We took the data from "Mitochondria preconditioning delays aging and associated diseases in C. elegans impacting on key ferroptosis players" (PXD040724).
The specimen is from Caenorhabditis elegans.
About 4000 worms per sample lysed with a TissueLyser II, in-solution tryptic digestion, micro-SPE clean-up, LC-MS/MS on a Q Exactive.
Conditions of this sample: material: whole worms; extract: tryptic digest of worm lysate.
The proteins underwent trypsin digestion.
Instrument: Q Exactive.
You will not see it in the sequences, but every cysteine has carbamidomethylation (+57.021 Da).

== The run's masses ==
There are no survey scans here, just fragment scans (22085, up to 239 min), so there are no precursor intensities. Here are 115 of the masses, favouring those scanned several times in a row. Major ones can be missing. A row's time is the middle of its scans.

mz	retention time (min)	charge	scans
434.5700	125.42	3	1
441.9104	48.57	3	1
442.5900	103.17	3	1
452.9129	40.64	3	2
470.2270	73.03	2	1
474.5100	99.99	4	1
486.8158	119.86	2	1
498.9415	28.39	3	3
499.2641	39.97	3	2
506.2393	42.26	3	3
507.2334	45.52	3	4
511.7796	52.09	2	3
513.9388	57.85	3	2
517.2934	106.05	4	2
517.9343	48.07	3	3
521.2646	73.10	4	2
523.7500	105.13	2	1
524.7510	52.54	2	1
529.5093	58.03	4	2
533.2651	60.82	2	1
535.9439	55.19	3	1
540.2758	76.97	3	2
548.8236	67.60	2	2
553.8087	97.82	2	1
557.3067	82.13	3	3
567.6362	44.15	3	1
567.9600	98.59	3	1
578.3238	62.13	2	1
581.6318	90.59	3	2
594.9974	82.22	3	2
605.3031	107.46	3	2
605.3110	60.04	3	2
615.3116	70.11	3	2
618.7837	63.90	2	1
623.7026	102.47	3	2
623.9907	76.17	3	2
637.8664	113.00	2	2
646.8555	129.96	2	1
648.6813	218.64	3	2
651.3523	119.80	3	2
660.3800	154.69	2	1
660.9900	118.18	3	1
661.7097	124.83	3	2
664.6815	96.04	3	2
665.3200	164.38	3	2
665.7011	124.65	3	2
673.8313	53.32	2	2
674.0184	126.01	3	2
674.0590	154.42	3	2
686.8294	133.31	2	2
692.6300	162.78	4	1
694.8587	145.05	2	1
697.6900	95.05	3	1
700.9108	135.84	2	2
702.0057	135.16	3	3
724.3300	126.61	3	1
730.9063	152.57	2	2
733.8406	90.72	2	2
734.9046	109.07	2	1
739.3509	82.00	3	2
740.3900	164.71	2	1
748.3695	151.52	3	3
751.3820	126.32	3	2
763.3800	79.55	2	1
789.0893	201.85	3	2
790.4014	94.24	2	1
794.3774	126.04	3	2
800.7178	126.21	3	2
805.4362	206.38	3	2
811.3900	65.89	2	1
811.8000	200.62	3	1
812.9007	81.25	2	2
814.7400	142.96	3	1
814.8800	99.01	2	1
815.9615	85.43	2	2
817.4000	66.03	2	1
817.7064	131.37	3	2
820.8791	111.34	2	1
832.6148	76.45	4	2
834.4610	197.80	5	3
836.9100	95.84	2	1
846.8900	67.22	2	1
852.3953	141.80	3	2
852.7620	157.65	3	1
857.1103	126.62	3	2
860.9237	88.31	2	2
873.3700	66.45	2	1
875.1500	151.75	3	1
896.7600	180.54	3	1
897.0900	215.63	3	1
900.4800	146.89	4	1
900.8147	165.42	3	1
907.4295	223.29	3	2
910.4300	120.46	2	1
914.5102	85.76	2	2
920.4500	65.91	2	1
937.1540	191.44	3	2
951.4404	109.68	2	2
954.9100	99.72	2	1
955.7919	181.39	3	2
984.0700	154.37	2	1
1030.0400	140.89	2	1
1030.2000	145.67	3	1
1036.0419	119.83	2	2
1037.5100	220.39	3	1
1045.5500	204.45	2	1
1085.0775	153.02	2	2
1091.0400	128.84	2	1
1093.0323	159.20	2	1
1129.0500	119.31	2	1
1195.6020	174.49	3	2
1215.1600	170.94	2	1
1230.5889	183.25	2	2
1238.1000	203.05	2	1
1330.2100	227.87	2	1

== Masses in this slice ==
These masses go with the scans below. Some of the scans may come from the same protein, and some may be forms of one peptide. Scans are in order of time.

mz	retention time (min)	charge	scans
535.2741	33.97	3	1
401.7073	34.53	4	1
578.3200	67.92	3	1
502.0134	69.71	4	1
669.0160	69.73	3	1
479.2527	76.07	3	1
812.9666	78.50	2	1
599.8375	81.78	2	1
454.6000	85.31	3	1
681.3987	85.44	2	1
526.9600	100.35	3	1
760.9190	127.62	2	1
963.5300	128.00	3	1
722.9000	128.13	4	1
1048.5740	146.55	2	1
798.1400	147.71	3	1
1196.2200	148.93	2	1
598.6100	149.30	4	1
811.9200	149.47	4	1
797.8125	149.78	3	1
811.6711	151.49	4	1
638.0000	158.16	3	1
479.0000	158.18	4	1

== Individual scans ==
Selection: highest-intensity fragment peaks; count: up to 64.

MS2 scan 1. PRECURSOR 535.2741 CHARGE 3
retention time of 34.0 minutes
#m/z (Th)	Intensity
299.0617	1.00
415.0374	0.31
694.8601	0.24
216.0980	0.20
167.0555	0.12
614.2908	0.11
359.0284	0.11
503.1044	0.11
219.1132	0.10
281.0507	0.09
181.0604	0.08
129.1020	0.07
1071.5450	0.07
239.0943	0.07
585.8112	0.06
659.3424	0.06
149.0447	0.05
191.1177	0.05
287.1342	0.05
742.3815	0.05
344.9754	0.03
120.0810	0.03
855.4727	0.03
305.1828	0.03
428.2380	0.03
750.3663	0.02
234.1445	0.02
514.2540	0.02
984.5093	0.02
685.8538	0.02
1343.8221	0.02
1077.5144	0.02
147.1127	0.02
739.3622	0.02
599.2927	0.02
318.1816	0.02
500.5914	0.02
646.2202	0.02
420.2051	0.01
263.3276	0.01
Best match: SQAFVSELKGHDASK (99%)
Explained peaks:
694.8601,y13++
216.0980,b2+
614.2908,y6+
129.1020,y1-H2O+
1071.5450,y10+
585.8112,y11++
659.3424,y12++
287.1342,b3+
742.3815,y7+
120.0810,imm. F
855.4727,y8+
305.1828,y3+
428.2380,y8++
750.3663,y14-NH3++
234.1445,y2+
984.5093,y9+
685.8538,y13-H2O++
147.1127,y1+
318.1816,internal AFV
420.2051,y4+

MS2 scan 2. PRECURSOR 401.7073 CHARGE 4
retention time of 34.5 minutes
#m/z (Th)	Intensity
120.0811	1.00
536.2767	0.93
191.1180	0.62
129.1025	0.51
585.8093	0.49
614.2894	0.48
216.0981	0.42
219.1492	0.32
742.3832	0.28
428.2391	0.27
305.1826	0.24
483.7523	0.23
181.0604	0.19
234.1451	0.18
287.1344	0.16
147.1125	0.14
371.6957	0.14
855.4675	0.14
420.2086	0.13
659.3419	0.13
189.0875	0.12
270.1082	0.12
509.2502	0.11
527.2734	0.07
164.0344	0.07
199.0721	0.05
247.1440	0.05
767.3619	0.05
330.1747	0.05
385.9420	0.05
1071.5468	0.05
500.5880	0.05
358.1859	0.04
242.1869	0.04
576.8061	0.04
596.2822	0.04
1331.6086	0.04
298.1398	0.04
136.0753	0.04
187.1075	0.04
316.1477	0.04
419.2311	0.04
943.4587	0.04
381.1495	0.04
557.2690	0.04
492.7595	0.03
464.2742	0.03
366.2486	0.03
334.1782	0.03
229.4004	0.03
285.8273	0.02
Same neutral mass as scan 1, at another charge. Shared peaks include that scan's y4+, y6+, y7+, y8+, y8++, y10+, y11++ and y12++.
Best match: SQAFVSELKGHDASK (99%)
Explained peaks:
120.0811,imm. F
536.2767,y10++
129.1025,y1-H2O+
585.8093,y11++
614.2894,y6+
216.0981,b2+
219.1492,internal FV-CO
742.3832,y7+
428.2391,y8++
305.1826,y3+
483.7523,y9-H2O++
234.1451,y2+
287.1344,b3+
147.1125,y1+
371.6957,y7++
855.4675,y8+
420.2086,y4+
659.3419,y12++
270.1082,b3-NH3+
527.2734,y10-H2O++
199.0721,b2-NH3+
247.1440,internal FV
330.1747,y12++++
1071.5468,y10+
242.1869,internal LK
576.8061,y11-H2O++
596.2822,y6-H2O+
298.1398,internal VSE-H2O
187.1075,internal VS
316.1477,internal VSE
419.2311,y8-H2O++
381.1495,internal GHDA
557.2690,y5+
492.7595,y9++
334.1782,internal FVS
285.8273,y8+++

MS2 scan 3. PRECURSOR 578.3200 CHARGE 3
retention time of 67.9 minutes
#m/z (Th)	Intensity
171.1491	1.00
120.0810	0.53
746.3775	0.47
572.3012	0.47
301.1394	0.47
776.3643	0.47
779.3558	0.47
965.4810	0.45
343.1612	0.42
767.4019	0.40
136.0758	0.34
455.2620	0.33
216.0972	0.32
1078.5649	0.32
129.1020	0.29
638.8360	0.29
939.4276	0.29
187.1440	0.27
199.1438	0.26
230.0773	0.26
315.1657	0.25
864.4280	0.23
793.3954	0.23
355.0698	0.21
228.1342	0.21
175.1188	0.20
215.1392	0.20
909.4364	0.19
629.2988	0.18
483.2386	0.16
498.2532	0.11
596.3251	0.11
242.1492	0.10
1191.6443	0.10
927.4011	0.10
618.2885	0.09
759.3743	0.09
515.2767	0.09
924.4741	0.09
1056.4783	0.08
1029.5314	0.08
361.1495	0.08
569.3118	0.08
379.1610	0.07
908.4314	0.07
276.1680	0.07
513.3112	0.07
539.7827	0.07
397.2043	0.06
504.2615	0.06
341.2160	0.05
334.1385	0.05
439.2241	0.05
Best match: unidentified

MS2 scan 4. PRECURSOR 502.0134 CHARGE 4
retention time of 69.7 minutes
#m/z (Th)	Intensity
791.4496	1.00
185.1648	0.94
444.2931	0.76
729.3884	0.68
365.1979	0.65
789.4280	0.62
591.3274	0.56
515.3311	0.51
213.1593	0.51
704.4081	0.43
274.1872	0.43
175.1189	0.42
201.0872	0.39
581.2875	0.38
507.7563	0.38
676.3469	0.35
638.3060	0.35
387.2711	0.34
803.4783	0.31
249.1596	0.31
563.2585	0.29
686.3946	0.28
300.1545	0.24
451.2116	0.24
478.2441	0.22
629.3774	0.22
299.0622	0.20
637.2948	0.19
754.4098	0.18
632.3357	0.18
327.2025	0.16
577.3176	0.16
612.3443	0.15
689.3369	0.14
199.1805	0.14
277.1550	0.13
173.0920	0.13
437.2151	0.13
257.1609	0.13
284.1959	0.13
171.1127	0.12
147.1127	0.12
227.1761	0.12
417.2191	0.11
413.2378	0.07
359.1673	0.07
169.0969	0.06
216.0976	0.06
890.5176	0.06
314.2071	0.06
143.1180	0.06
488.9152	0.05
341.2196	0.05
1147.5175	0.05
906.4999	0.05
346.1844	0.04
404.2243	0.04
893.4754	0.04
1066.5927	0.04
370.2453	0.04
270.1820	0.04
Best match: KPGMTRDDLFNTNAGIVR (99%)
Explained peaks:
444.2931,y4+
515.3311,y5+
274.1872,y2+
175.1189,y1+
581.2875,b10++
507.7563,b9++
638.3060,b11++
387.2711,y3+
451.2116,b8++
629.3774,y6+
612.3443,y6-NH3+
257.1609,y2-NH3+
341.2196,internal AGIV
370.2453,y3-NH3+
270.1820,internal GIV

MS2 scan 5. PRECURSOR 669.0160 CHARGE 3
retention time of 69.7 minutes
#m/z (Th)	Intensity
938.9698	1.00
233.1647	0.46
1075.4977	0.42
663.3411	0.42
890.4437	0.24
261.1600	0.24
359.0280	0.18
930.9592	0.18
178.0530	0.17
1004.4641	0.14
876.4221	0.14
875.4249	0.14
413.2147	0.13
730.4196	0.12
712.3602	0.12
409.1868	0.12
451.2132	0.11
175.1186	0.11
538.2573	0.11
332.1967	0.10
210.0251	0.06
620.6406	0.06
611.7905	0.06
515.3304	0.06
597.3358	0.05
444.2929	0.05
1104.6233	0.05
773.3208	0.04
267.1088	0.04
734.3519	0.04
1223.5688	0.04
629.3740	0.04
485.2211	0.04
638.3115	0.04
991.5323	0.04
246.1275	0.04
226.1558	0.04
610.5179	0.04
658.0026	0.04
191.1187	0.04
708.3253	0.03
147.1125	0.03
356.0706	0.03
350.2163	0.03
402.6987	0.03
Same neutral mass as scan 4, in a different charge state and at about the same time. Shared peaks include that scan's b8++, b11++, y1+, y4+, y5+ and y6+.
Best match: KPGMTRDDLFNTNAGIVR (99%)
Explained peaks:
938.9698,y17++
663.3411,parent-NH3+++
890.4437,y16++
730.4196,y7+
451.2132,b8++
175.1186,y1+
515.3304,y5+
444.2929,y4+
1104.6233,y10+
629.3740,y6+
638.3115,b11++
991.5323,y9+
226.1558,b2+
Probable co-eluting peptide: LFAEYDALHEK (2+), giving y1+ 147.1125, b2+ 261.1600, b3+ 332.1967, y3+ 413.2147, y5+ 597.3358, y6+ 712.3602, y7+ 875.4249, y8+ 1004.4641

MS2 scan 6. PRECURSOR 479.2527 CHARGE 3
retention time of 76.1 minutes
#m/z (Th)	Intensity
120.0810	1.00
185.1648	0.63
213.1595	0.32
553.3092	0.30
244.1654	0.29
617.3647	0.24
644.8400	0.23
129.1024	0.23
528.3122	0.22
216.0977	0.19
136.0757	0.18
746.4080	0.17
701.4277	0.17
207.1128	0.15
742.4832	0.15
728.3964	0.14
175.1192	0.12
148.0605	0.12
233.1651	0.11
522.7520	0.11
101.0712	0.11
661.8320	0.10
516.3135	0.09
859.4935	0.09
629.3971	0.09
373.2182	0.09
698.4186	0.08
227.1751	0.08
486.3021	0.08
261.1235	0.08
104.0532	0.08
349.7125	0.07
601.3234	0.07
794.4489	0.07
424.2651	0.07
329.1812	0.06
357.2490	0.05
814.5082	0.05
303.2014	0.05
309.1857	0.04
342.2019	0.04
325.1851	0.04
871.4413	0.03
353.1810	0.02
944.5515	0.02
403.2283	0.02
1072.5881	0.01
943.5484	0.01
Best match: FSEEEISKLTPR (99%)
Explained peaks:
120.0810,imm. F
644.8400,y11++
701.4277,y6+
207.1128,a2+
175.1192,y1+
373.2182,y3+
486.3021,y4+
601.3234,y10++
814.5082,y7+
1072.5881,y9+
943.5484,y8+
Probable co-eluting peptide: RVPAEIQLPQVGK (3+), giving y3+ 303.2014, b4+ 424.2651, y5+ 528.3122, b5+ 553.3092, b7+ 794.4489

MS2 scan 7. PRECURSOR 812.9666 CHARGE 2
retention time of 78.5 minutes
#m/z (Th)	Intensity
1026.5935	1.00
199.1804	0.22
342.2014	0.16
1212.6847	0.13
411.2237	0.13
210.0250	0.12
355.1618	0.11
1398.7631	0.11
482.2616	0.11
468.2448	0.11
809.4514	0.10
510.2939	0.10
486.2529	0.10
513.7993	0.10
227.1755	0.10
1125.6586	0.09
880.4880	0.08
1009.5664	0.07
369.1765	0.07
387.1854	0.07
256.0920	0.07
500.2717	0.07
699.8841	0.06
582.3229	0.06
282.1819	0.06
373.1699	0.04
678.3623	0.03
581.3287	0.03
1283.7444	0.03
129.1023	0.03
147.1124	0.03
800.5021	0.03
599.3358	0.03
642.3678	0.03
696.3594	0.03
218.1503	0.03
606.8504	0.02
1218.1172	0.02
Best match: LIDASVPELNKNIAK (99%)
Explained peaks:
1026.5935,y9+
199.1804,a2+
342.2014,b3+
1212.6847,y11+
1398.7631,y13+
482.2616,b5-H2O+
513.7993,y9++
227.1755,b2+
1125.6586,y10+
1009.5664,y9-NH3+
387.1854,internal IDAS
500.2717,b5+
699.8841,y13++
582.3229,b11-NH3++
373.1699,internal DASV
581.3287,b6-H2O+
1283.7444,y12+
129.1023,y1-H2O+
147.1124,y1+
800.5021,y7+
599.3358,b6+
642.3678,y12++
218.1503,y2+
606.8504,y11++

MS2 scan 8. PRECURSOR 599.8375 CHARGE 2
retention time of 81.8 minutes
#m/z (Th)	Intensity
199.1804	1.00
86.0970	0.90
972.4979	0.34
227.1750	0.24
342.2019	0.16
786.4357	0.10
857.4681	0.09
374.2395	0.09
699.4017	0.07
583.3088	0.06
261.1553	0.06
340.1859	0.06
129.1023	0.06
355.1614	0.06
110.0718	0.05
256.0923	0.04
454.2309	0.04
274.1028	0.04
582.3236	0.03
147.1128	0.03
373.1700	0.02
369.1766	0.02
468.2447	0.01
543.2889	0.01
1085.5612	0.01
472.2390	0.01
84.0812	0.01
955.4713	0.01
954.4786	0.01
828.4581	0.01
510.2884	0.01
Relative to scan 7, this peptide measures about 426.26 Da lighter. Shared peaks include that scan's b2+, b3+ and y1+. Moved by the same mass: scan 7's y7+ to 374.2395 (y3+ here), y10+ to 699.4017 (y6+ here), y11+ to 786.4357 (y7+ here), y12+ to 857.4681 (y8+ here), y13+ to 972.4979 (y9+ here).
Best match: LIDASVPELNK (99%)
Explained peaks:
199.1804,a2+
86.0970,imm. L/I
972.4979,y9+
227.1750,b2+
342.2019,b3+
786.4357,y7+
857.4681,y8+
374.2395,y3+
699.4017,y6+
583.3088,y5-NH3+
261.1553,y2+
340.1859,internal PEL
129.1023,y1-H2O+
256.0923,internal DAS-H2O
454.2309,internal PELN
274.1028,internal DAS
582.3236,y5-H2O+
147.1128,y1+
373.1700,internal DASV
543.2889,y10++
84.0812,imm. K-NH3
955.4713,y9-NH3+
954.4786,y9-H2O+

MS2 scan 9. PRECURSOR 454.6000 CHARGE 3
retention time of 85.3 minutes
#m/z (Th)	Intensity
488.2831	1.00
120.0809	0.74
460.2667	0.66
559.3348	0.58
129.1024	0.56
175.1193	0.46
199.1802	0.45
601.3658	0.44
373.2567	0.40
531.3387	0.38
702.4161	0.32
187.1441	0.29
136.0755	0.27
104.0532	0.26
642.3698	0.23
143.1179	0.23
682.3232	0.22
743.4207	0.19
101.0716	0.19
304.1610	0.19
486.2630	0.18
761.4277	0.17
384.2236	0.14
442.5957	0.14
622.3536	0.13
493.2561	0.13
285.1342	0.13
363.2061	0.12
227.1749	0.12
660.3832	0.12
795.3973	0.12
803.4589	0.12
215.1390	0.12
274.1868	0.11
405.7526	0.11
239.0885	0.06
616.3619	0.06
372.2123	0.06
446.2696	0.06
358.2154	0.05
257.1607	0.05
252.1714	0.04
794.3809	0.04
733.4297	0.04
Best match: RVFGVTTLDVVR (99%)
Explained peaks:
488.2831,y4+
120.0809,b2-NH3++
460.2667,b4+
559.3348,b5+
175.1193,y1+
601.3658,y5+
373.2567,y3+
531.3387,a5+
702.4161,y6+
187.1441,internal TL-CO
642.3698,b6-H2O+
743.4207,b7-H2O+
486.2630,b9-H2O++
761.4277,b7+
660.3832,b6+
803.4589,y7+
215.1390,internal TL
274.1868,y2+
372.2123,b7-H2O++
257.1607,y2-NH3+

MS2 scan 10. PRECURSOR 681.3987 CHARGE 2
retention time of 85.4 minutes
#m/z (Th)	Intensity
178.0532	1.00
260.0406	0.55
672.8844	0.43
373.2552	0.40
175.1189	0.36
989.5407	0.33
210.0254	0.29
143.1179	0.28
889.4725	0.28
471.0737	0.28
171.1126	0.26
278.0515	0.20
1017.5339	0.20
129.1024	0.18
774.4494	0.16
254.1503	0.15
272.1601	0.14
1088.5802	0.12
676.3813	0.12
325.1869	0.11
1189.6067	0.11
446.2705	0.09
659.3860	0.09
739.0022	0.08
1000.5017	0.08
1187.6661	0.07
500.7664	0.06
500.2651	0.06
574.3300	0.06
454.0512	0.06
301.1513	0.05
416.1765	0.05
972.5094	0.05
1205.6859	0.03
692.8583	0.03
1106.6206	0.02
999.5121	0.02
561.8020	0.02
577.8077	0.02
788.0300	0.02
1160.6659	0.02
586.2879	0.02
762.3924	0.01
Best match: RVFGVTTLDVVR (90%)
Explained peaks:
672.8844,parent-NH3++
373.2552,y3+
175.1189,y1+
989.5407,b9+
1187.6661,b11+
972.5094,b9-NH3+
1205.6859,y11+
1106.6206,y10+

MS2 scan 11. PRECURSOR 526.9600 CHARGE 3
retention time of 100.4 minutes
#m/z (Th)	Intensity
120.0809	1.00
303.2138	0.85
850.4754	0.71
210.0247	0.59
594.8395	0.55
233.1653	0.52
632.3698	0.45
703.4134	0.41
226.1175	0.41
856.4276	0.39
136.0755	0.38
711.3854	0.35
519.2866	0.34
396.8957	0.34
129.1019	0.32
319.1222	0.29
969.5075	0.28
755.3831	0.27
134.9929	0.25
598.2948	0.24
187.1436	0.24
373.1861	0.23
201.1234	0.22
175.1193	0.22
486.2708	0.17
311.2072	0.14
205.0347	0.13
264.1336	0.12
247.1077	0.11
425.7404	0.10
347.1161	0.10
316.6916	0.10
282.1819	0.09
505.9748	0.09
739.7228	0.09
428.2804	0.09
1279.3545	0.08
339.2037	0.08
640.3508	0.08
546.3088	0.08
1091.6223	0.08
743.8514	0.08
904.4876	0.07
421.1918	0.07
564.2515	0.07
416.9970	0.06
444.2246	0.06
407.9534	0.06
Best match: QYVPGAIFAITDKR (99%)
Explained peaks:
120.0809,imm. F
303.2138,y2+
850.4754,y7+
594.8395,y11++
632.3698,y5+
703.4134,y6+
226.1175,internal PGA
136.0755,imm. Y
711.3854,b7-H2O+
519.2866,y4+
396.8957,y11+++
598.2948,b6-H2O+
373.1861,b3-H2O+
175.1193,y1+
486.2708,internal PGAIF
264.1336,a2+
425.7404,y7++
316.6916,y5++
339.2037,internal PGAI
546.3088,y10++
1091.6223,y10+

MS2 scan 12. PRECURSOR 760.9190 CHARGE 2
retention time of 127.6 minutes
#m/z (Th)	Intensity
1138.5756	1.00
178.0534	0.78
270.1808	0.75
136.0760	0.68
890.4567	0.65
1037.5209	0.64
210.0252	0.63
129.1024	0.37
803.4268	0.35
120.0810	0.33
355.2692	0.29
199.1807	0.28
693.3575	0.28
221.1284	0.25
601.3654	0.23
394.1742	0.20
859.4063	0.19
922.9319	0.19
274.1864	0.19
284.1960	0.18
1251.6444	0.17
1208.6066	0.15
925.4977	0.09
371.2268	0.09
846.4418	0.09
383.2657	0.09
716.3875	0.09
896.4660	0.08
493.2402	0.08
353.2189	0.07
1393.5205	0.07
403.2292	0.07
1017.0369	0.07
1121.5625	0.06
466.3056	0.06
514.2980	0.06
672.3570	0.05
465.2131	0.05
Best match: VGIITFSSDVVEVR (99%)
Explained peaks:
1138.5756,y10+
270.1808,b3+
890.4567,y8+
1037.5209,y9+
129.1024,a2+
803.4268,y7+
120.0810,imm. F
355.2692,a4+
601.3654,y5+
274.1864,y2+
284.1960,internal GII
1251.6444,y11+
383.2657,b4+
716.3875,y6+
403.2292,y3+
1121.5625,y10-NH3+
466.3056,b5-H2O+

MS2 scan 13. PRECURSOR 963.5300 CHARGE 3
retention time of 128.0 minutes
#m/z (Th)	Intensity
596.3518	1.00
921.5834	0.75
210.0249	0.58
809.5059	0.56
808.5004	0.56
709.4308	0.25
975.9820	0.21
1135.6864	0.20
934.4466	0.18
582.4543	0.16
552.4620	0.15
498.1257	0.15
Best match: VTAHTGPKELYAAVENADVIVIPAGVPR selected as M+1 (60%); something else (40%)
Explained peaks:
596.3518,y6+
921.5834,y9+
809.5059,y8+ 13C
808.5004,y8+
709.4308,y7+
1135.6864,y11+
934.4466,b18++

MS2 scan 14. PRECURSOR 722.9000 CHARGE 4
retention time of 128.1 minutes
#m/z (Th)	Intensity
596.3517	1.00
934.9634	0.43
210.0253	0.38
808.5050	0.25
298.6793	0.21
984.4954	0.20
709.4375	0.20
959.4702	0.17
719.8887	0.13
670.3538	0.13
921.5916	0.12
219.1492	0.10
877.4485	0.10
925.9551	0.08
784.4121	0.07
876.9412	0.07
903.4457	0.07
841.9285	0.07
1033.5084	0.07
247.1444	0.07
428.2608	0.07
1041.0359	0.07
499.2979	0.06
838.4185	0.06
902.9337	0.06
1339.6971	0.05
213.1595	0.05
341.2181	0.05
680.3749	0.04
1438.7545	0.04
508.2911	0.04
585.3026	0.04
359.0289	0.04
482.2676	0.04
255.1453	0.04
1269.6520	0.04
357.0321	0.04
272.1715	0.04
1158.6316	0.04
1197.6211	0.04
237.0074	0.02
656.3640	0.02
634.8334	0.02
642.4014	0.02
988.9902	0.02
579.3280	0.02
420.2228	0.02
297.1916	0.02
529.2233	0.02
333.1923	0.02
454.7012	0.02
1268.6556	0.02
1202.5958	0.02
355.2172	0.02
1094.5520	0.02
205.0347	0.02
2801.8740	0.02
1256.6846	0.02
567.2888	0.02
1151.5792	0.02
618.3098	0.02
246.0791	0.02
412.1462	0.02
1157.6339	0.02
Best match: VTAHTGPKELYAAVEN[Deamidated]ADVIVIPAGVPR (98%)
Explained peaks:
596.3517,y6+
934.9634,b18++
808.5050,y8+
298.6793,y6++
984.4954,b19++
709.4375,y7+
719.8887,b14++
670.3538,b13++
921.5916,y9+
877.4485,b17++
925.9551,b18-H2O++
784.4121,b15++
841.9285,b16++
428.2608,y4+
1041.0359,b20++
499.2979,y5+
1339.6971,b13+
213.1595,internal VI
1438.7545,b14+
585.3026,b17+++
482.2676,y5-NH3+
255.1453,y2-NH3+
272.1715,y2+
1197.6211,b11+
634.8334,b12++
579.3280,y6-NH3+
1268.6556,b12+
355.2172,y7++
567.2888,b6+

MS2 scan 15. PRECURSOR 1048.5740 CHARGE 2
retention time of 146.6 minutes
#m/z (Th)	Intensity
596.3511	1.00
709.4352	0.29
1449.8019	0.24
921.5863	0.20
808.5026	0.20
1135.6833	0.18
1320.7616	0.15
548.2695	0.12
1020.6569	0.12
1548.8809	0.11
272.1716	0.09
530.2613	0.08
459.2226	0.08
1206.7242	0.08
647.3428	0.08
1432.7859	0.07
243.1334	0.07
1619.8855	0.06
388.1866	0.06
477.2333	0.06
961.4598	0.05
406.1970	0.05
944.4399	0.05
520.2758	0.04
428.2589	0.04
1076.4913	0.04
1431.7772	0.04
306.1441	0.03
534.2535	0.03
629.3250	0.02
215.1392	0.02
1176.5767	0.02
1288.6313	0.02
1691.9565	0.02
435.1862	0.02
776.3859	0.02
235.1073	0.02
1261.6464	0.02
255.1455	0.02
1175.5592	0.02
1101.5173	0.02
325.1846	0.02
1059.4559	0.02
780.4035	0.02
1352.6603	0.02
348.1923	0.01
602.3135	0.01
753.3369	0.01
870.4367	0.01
Compared with scan 14, the neutral mass is about 792.44 Da lighter. Shared peaks include scan 14's y2+, y4+, y6+, y7+, y8+ and y9+.
Best match: ELYAAVENADVIVIPAGVPR (99%)
Explained peaks:
596.3511,y6+
709.4352,y7+
1449.8019,y14+
921.5863,y9+
808.5026,y8+
1135.6833,y11+
1320.7616,y13+
548.2695,b5+
1020.6569,y10+
1548.8809,y15+
272.1716,y2+
530.2613,b5-H2O+
459.2226,b4-H2O+
1206.7242,y12+
647.3428,b6+
1432.7859,y14-NH3+
243.1334,b2+
388.1866,b3-H2O+
477.2333,b4+
961.4598,b9+
406.1970,b3+
944.4399,b9-NH3+
520.2758,a5+
428.2589,y4+
1076.4913,b10+
306.1441,internal YAA
629.3250,b6-H2O+
215.1392,a2+
1288.6313,b12+
776.3859,b7+
235.1073,internal YA
255.1455,y2-NH3+
1175.5592,b11+
325.1846,internal PAGV
1059.4559,b10-NH3+
348.1923,internal LYA

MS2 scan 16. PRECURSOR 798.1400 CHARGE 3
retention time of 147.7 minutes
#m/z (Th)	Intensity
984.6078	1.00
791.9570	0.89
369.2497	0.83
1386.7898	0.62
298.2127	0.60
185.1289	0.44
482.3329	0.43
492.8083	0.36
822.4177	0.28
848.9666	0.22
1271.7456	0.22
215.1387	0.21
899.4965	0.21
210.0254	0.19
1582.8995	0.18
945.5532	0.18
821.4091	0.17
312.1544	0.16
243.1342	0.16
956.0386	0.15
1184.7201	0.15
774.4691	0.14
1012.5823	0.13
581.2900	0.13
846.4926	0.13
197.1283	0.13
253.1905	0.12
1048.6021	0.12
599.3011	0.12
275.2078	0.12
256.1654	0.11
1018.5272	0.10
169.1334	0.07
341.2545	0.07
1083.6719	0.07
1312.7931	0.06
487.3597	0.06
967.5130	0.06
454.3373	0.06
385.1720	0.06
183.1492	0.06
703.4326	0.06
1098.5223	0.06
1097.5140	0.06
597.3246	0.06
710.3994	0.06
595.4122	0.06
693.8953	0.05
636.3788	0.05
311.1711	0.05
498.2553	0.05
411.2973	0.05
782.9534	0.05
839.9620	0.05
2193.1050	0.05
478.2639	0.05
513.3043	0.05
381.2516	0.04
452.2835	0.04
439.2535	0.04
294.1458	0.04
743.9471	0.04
Best match: ALIAIITNPVN[Deamidated]STVPIASEVLKK (99%)
Explained peaks:
984.6078,y9+
791.9570,y15++
369.2497,b4+
1386.7898,y13+
298.2127,b3+
185.1289,b2+
482.3329,b5+
492.8083,y9++
848.9666,y16++
1271.7456,y12+
215.1387,internal IT
899.4965,y17++
1582.8995,y15+
312.1544,internal PVN[Deamidated]
956.0386,y18++
1184.7201,y11+
774.4691,y7+
1012.5823,y19++
197.1283,internal PV
599.3011,internal PVN[Deamidated]STV
275.2078,y2+
169.1334,internal PV-CO
341.2545,a4+
1083.6719,y10+
487.3597,y4+
454.3373,a5+
703.4326,y6+
597.3246,internal PIASEV
595.4122,b6+
693.8953,y13++
636.3788,y12++
311.1711,internal NPV
498.2553,internal PIASE
411.2973,internal LIAI
782.9534,y15-H2O++
839.9620,y16-H2O++
381.2516,internal VPIA

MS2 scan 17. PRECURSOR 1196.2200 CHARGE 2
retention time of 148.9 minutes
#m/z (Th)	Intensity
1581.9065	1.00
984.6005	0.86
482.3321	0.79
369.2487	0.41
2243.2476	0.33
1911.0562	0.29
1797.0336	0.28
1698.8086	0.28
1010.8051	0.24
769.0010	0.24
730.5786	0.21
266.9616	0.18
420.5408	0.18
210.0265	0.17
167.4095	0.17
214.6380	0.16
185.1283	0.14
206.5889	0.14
Against scan 16, the neutral mass is about 0.97 Da lighter. The peaks in common include scan 16's b2+, b4+, b5+ and y9+. Shifted by that mass: scan 16's y15+ to 1581.9065.
Best match: ALIAIITNPVNSTVPIASEVLKK (90%)
Explained peaks:
1581.9065,y15+
984.6005,y9+
482.3321,b5+
369.2487,b4+
1797.0336,y17+
185.1283,b2+

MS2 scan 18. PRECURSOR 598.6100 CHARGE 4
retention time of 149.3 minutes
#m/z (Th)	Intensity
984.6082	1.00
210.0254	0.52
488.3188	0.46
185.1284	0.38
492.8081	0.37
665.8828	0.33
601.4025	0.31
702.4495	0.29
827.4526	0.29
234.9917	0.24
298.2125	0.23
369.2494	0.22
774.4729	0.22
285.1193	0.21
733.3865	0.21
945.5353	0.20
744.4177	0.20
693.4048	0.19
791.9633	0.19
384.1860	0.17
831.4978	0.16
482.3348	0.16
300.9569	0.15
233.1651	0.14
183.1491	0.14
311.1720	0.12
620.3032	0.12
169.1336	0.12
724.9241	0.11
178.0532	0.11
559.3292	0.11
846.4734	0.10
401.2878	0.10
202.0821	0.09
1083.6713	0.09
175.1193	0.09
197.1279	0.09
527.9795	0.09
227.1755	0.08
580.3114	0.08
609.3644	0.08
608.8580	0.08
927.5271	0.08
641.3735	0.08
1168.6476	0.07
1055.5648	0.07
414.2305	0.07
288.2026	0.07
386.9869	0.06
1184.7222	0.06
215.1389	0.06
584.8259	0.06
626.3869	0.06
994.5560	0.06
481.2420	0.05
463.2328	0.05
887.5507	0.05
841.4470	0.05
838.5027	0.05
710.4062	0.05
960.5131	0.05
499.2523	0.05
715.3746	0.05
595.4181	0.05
Same neutral mass as scan 17, in a different charge state and at about the same time. Shared peaks include scan 17's b2+, b4+, b5+ and y9+.
Best match: ALIAIITNPVNSTVPIASEVLKK (99%)
Explained peaks:
984.6082,y9+
185.1284,b2+
492.8081,y9++
298.2125,b3+
369.2494,b4+
774.4729,y7+
693.4048,y13++
482.3348,b5+
311.1720,internal NPV
1083.6713,y10+
527.9795,y15+++
1184.7222,y11+
887.5507,y8+
499.2523,internal PVNST
595.4181,b6+

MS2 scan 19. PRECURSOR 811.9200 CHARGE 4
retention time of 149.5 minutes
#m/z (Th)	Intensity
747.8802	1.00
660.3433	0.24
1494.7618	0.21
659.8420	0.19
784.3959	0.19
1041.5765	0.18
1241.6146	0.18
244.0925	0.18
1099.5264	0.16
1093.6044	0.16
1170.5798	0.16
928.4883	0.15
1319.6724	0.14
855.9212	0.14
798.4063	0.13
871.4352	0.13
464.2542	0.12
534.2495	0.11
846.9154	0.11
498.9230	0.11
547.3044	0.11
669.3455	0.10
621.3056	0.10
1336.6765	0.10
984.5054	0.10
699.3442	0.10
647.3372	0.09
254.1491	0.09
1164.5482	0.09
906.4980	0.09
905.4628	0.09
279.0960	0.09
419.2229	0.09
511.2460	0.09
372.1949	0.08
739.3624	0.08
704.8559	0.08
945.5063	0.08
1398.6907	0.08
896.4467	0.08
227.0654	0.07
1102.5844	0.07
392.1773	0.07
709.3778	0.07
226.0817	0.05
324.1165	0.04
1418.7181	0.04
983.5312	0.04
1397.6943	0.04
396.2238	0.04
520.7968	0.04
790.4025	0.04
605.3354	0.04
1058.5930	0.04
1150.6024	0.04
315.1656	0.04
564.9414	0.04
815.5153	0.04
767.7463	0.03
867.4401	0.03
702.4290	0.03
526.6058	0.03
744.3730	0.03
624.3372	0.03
Best match: QDPLVAHLALYDVVN[Deamidated]TPGVAADLSHIDSNAK (90%); QDPLVAHLALYDVVNTPGVAADLSHIDSNAK selected as M+1 (10%)
Deamidation and a 13C precursor both add about 1 Da.
Explained peaks for the first candidate:
747.8802,y15++
660.3433,b12-NH3++
1494.7618,y15+
659.8420,b12-H2O++
784.3959,y7+
1041.5765,b10-NH3+
1241.6146,y12+
244.0925,b2+
1099.5264,y10+
1170.5798,y11+
928.4883,b9-NH3+
1319.6724,b12-NH3+
855.9212,y17++
798.4063,y16++
871.4352,y8+
464.2542,b9-H2O++
534.2495,y5+
846.9154,y17-H2O++
498.9230,y15+++
621.3056,y12++
1336.6765,b12+
984.5054,y9+
699.3442,y14++
647.3372,y6+
254.1491,internal PGV
905.4628,y18++
279.0960,internal YD
419.2229,y4+
372.1949,b7-H2O++
739.3624,y15-NH3++
945.5063,b9+
896.4467,y18-H2O++
227.0654,b2-NH3+
709.3778,b13-H2O++
226.0817,b2-H2O+
324.1165,b3-NH3+
1418.7181,b13-NH3+
1397.6943,y14+
396.2238,internal PGVAA
520.7968,b10-H2O++
1058.5930,b10+
315.1656,y3-NH3+
867.4401,b16-NH3++
744.3730,b7-NH3+
624.3372,b6+

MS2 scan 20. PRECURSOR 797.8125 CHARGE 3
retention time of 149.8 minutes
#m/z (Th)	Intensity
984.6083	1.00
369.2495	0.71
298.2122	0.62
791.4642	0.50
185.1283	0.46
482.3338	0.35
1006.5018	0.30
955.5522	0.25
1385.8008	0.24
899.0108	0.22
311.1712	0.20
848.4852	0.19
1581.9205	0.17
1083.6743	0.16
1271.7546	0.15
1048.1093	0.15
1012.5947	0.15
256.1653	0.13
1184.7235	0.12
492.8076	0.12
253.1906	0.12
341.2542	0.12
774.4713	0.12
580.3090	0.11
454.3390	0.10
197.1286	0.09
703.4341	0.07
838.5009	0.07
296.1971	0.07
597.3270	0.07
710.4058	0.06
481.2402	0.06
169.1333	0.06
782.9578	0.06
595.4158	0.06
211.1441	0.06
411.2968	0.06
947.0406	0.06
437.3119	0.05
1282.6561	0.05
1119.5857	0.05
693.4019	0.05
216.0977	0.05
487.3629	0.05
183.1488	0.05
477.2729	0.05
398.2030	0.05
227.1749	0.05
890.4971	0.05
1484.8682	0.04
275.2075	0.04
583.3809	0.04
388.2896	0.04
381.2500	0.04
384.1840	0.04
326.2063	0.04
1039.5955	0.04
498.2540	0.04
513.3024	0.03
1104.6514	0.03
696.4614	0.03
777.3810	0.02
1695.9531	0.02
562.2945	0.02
Same neutral mass as scan 18, at another charge and at about the same time. Recurring here: scan 18's b5+, b6+, y7+, y9+, y9++, y10+, y11+ and y13++.
Best match: ALIAIITNPVNSTVPIASEVLKK (99%)
Explained peaks:
984.6083,y9+
369.2495,b4+
298.2122,b3+
791.4642,y15++
185.1283,b2+
482.3338,b5+
955.5522,y18++
1385.8008,y13+
899.0108,y17++
311.1712,internal NPV
848.4852,y16++
1581.9205,y15+
1083.6743,y10+
1271.7546,y12+
1184.7235,y11+
492.8076,y9++
341.2542,a4+
774.4713,y7+
454.3390,a5+
197.1286,internal PV
703.4341,y6+
597.3270,internal PIASEV
169.1333,internal PV-CO
782.9578,y15-NH3++
595.4158,b6+
211.1441,internal PI
411.2968,internal LIAI
947.0406,y18-NH3++
693.4019,y13++
216.0977,internal TN
487.3629,y4+
183.1488,internal PI-CO
398.2030,internal PVNS
227.1749,internal LI
890.4971,y17-NH3++
1484.8682,y14+
275.2075,y2+
388.2896,y3+
381.2500,internal VPIA
498.2540,internal PIASE
696.4614,b7+
1695.9531,y16+

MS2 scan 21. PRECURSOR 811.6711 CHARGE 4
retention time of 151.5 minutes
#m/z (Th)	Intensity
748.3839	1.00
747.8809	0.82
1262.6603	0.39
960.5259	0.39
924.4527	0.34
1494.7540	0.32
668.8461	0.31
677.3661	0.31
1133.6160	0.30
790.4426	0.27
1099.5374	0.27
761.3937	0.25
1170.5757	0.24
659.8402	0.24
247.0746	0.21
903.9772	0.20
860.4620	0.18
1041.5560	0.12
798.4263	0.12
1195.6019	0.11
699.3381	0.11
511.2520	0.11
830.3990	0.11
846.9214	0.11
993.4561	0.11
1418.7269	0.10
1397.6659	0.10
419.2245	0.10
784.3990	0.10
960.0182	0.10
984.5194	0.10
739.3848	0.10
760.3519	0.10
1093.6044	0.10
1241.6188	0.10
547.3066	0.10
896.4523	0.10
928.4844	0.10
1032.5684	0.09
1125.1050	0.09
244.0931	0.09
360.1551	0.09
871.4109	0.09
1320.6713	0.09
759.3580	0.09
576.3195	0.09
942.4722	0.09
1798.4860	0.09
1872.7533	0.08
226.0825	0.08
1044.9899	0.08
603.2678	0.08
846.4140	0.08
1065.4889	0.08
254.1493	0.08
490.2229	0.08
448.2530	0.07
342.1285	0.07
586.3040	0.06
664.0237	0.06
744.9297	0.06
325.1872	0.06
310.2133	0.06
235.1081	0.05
Relative to scan 19, this peptide measures about 1.00 Da lighter. The peaks in common include that scan's y4+, y7+, y9+, y10+, y11+, y12+, y15+ and y15++.
Best match: QDPLVAHLALYDVVNTPGVAADLSHIDSNAK (90%)
Explained peaks:
748.3839,y15++ 13C
747.8809,y15++
1494.7540,y15+
668.8461,b12++
1099.5374,y10+
761.3937,b7+
1170.5757,y11+
659.8402,b12-H2O++
511.2520,internal PGVAAD
846.9214,y17-NH3++
1418.7269,b13-NH3+
419.2245,y4+
784.3990,y7+
984.5194,y9+
1241.6188,y12+
896.4523,y18-NH3++
928.4844,b9-NH3+
244.0931,b2+
226.0825,b2-H2O+
846.4140,y17-H2O++
254.1493,internal PGV
325.1872,internal PGVA
310.2133,internal PLV
Probable co-eluting peptide: WRAPPGWFVKPATVPDLWAAYAVGNPGCR (4+), giving y5+ 603.2678, y7+ 759.3580, y8+ 830.3990, y9+ 993.4561

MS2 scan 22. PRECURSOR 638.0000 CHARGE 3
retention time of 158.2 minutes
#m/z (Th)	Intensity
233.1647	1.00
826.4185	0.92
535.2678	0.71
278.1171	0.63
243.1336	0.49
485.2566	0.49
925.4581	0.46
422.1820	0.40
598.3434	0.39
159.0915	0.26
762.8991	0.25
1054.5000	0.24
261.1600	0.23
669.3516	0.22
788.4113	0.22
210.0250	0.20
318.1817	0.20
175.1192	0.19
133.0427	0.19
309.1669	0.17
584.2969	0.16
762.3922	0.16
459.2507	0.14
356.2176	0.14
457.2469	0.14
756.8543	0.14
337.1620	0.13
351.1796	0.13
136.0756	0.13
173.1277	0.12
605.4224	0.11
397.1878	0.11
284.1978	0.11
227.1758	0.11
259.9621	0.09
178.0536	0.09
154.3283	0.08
Best match: FLGAWGLLEHLTDFHR (99%)
Explained peaks:
233.1647,a2+
826.4185,y14++
243.1336,internal LE
925.4581,y7+
159.0915,imm. W
762.8991,y12++ 13C
1054.5000,y8+
261.1600,b2+
669.3516,y11++
788.4113,y6+
318.1817,b3+
175.1192,y1+
584.2969,y9++
762.3922,y12++
459.2507,y3+
356.2176,internal LLE
284.1978,internal GLL
227.1758,internal LL

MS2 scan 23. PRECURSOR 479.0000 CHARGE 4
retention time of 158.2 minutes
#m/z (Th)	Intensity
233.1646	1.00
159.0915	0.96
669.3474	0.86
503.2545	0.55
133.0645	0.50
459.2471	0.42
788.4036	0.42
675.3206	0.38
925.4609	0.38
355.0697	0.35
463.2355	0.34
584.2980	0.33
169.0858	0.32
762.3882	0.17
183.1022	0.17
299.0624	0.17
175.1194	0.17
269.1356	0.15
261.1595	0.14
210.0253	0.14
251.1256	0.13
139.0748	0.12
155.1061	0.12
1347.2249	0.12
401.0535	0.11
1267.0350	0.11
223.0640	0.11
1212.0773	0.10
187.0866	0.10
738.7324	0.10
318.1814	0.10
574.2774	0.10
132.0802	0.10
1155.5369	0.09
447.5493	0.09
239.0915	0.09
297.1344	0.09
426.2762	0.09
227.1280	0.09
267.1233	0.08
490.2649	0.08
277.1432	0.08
Best match: FLGAWGLLEHLTDFHR selected as M+1 (99%)
Explained peaks:
233.1646,a2+
159.0915,imm. W
669.3474,y11++
459.2471,y3+
788.4036,y6+
675.3206,y5+
925.4609,y7+
463.2355,y7++
584.2980,y9++
762.3882,y12++
175.1194,y1+
261.1595,b2+
318.1814,b3+
574.2774,y4+

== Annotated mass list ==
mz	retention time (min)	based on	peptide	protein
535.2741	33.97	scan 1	SQAFVSELKGHDASK	mdh-2
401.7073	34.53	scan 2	SQAFVSELKGHDASK	mdh-2
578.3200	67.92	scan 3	no label	-
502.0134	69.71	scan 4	KPGMTRDDLFNTNAGIVR	mdh-2
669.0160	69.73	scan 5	KPGMTRDDLFNTNAGIVR	mdh-2
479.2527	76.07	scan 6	FSEEEISKLTPR	mdh-2
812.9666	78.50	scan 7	LIDASVPELNKNIAK	mdh-2
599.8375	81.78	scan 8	LIDASVPELNK	mdh-2
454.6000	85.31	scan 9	RVFGVTTLDVVR	mdh-2
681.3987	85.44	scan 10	RVFGVTTLDVVR	mdh-2
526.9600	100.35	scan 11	QYVPGAIFAITDKR	VWFA domain-containing protein (O76836)
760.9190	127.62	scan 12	VGIITFSSDVVEVR	VWFA domain-containing protein (O76836)
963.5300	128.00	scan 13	VTAHTGPKELYAAVENADVIVIPAGVPR selected as M+1 (uncertain)	mdh-2, if the peptide is right
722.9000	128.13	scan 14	VTAHTGPKELYAAVEN[Deamidated]ADVIVIPAGVPR	mdh-2
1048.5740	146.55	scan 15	ELYAAVENADVIVIPAGVPR	mdh-2
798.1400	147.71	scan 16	ALIAIITNPVN[Deamidated]STVPIASEVLKK	mdh-2
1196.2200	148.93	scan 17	ALIAIITNPVNSTVPIASEVLKK	mdh-2
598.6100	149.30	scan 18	ALIAIITNPVNSTVPIASEVLKK	mdh-2
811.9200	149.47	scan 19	QDPLVAHLALYDVVN[Deamidated]TPGVAADLSHIDSNAK	mdh-2
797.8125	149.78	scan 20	ALIAIITNPVNSTVPIASEVLKK	mdh-2
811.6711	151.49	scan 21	QDPLVAHLALYDVVNTPGVAADLSHIDSNAK	mdh-2
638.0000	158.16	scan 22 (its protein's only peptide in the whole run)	FLGAWGLLEHLTDFHR	hrpc-1 (rests on one peptide)
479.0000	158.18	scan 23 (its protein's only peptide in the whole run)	FLGAWGLLEHLTDFHR selected as M+1	hrpc-1 (rests on one peptide)

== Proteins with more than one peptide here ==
- Scans 1, 2, 4, 5, 6, 7, 8, 9, 10, 14, 15, 16, 17, 18, 19, 20 and 21: 10 peptides of Malate dehydrogenase, mitochondrial (mdh-2, O02640). These scans cover residues 50-126, 139-161, 169-195, 222-233 and 319-333 of its 341 residues. Scan 13 may belong here too.
- Scans 11 and 12: 2 peptides of VWFA domain-containing protein (CELE_T19D12.4, O76836). These scans cover residues 284-297 and 428-441 of its 1028 residues.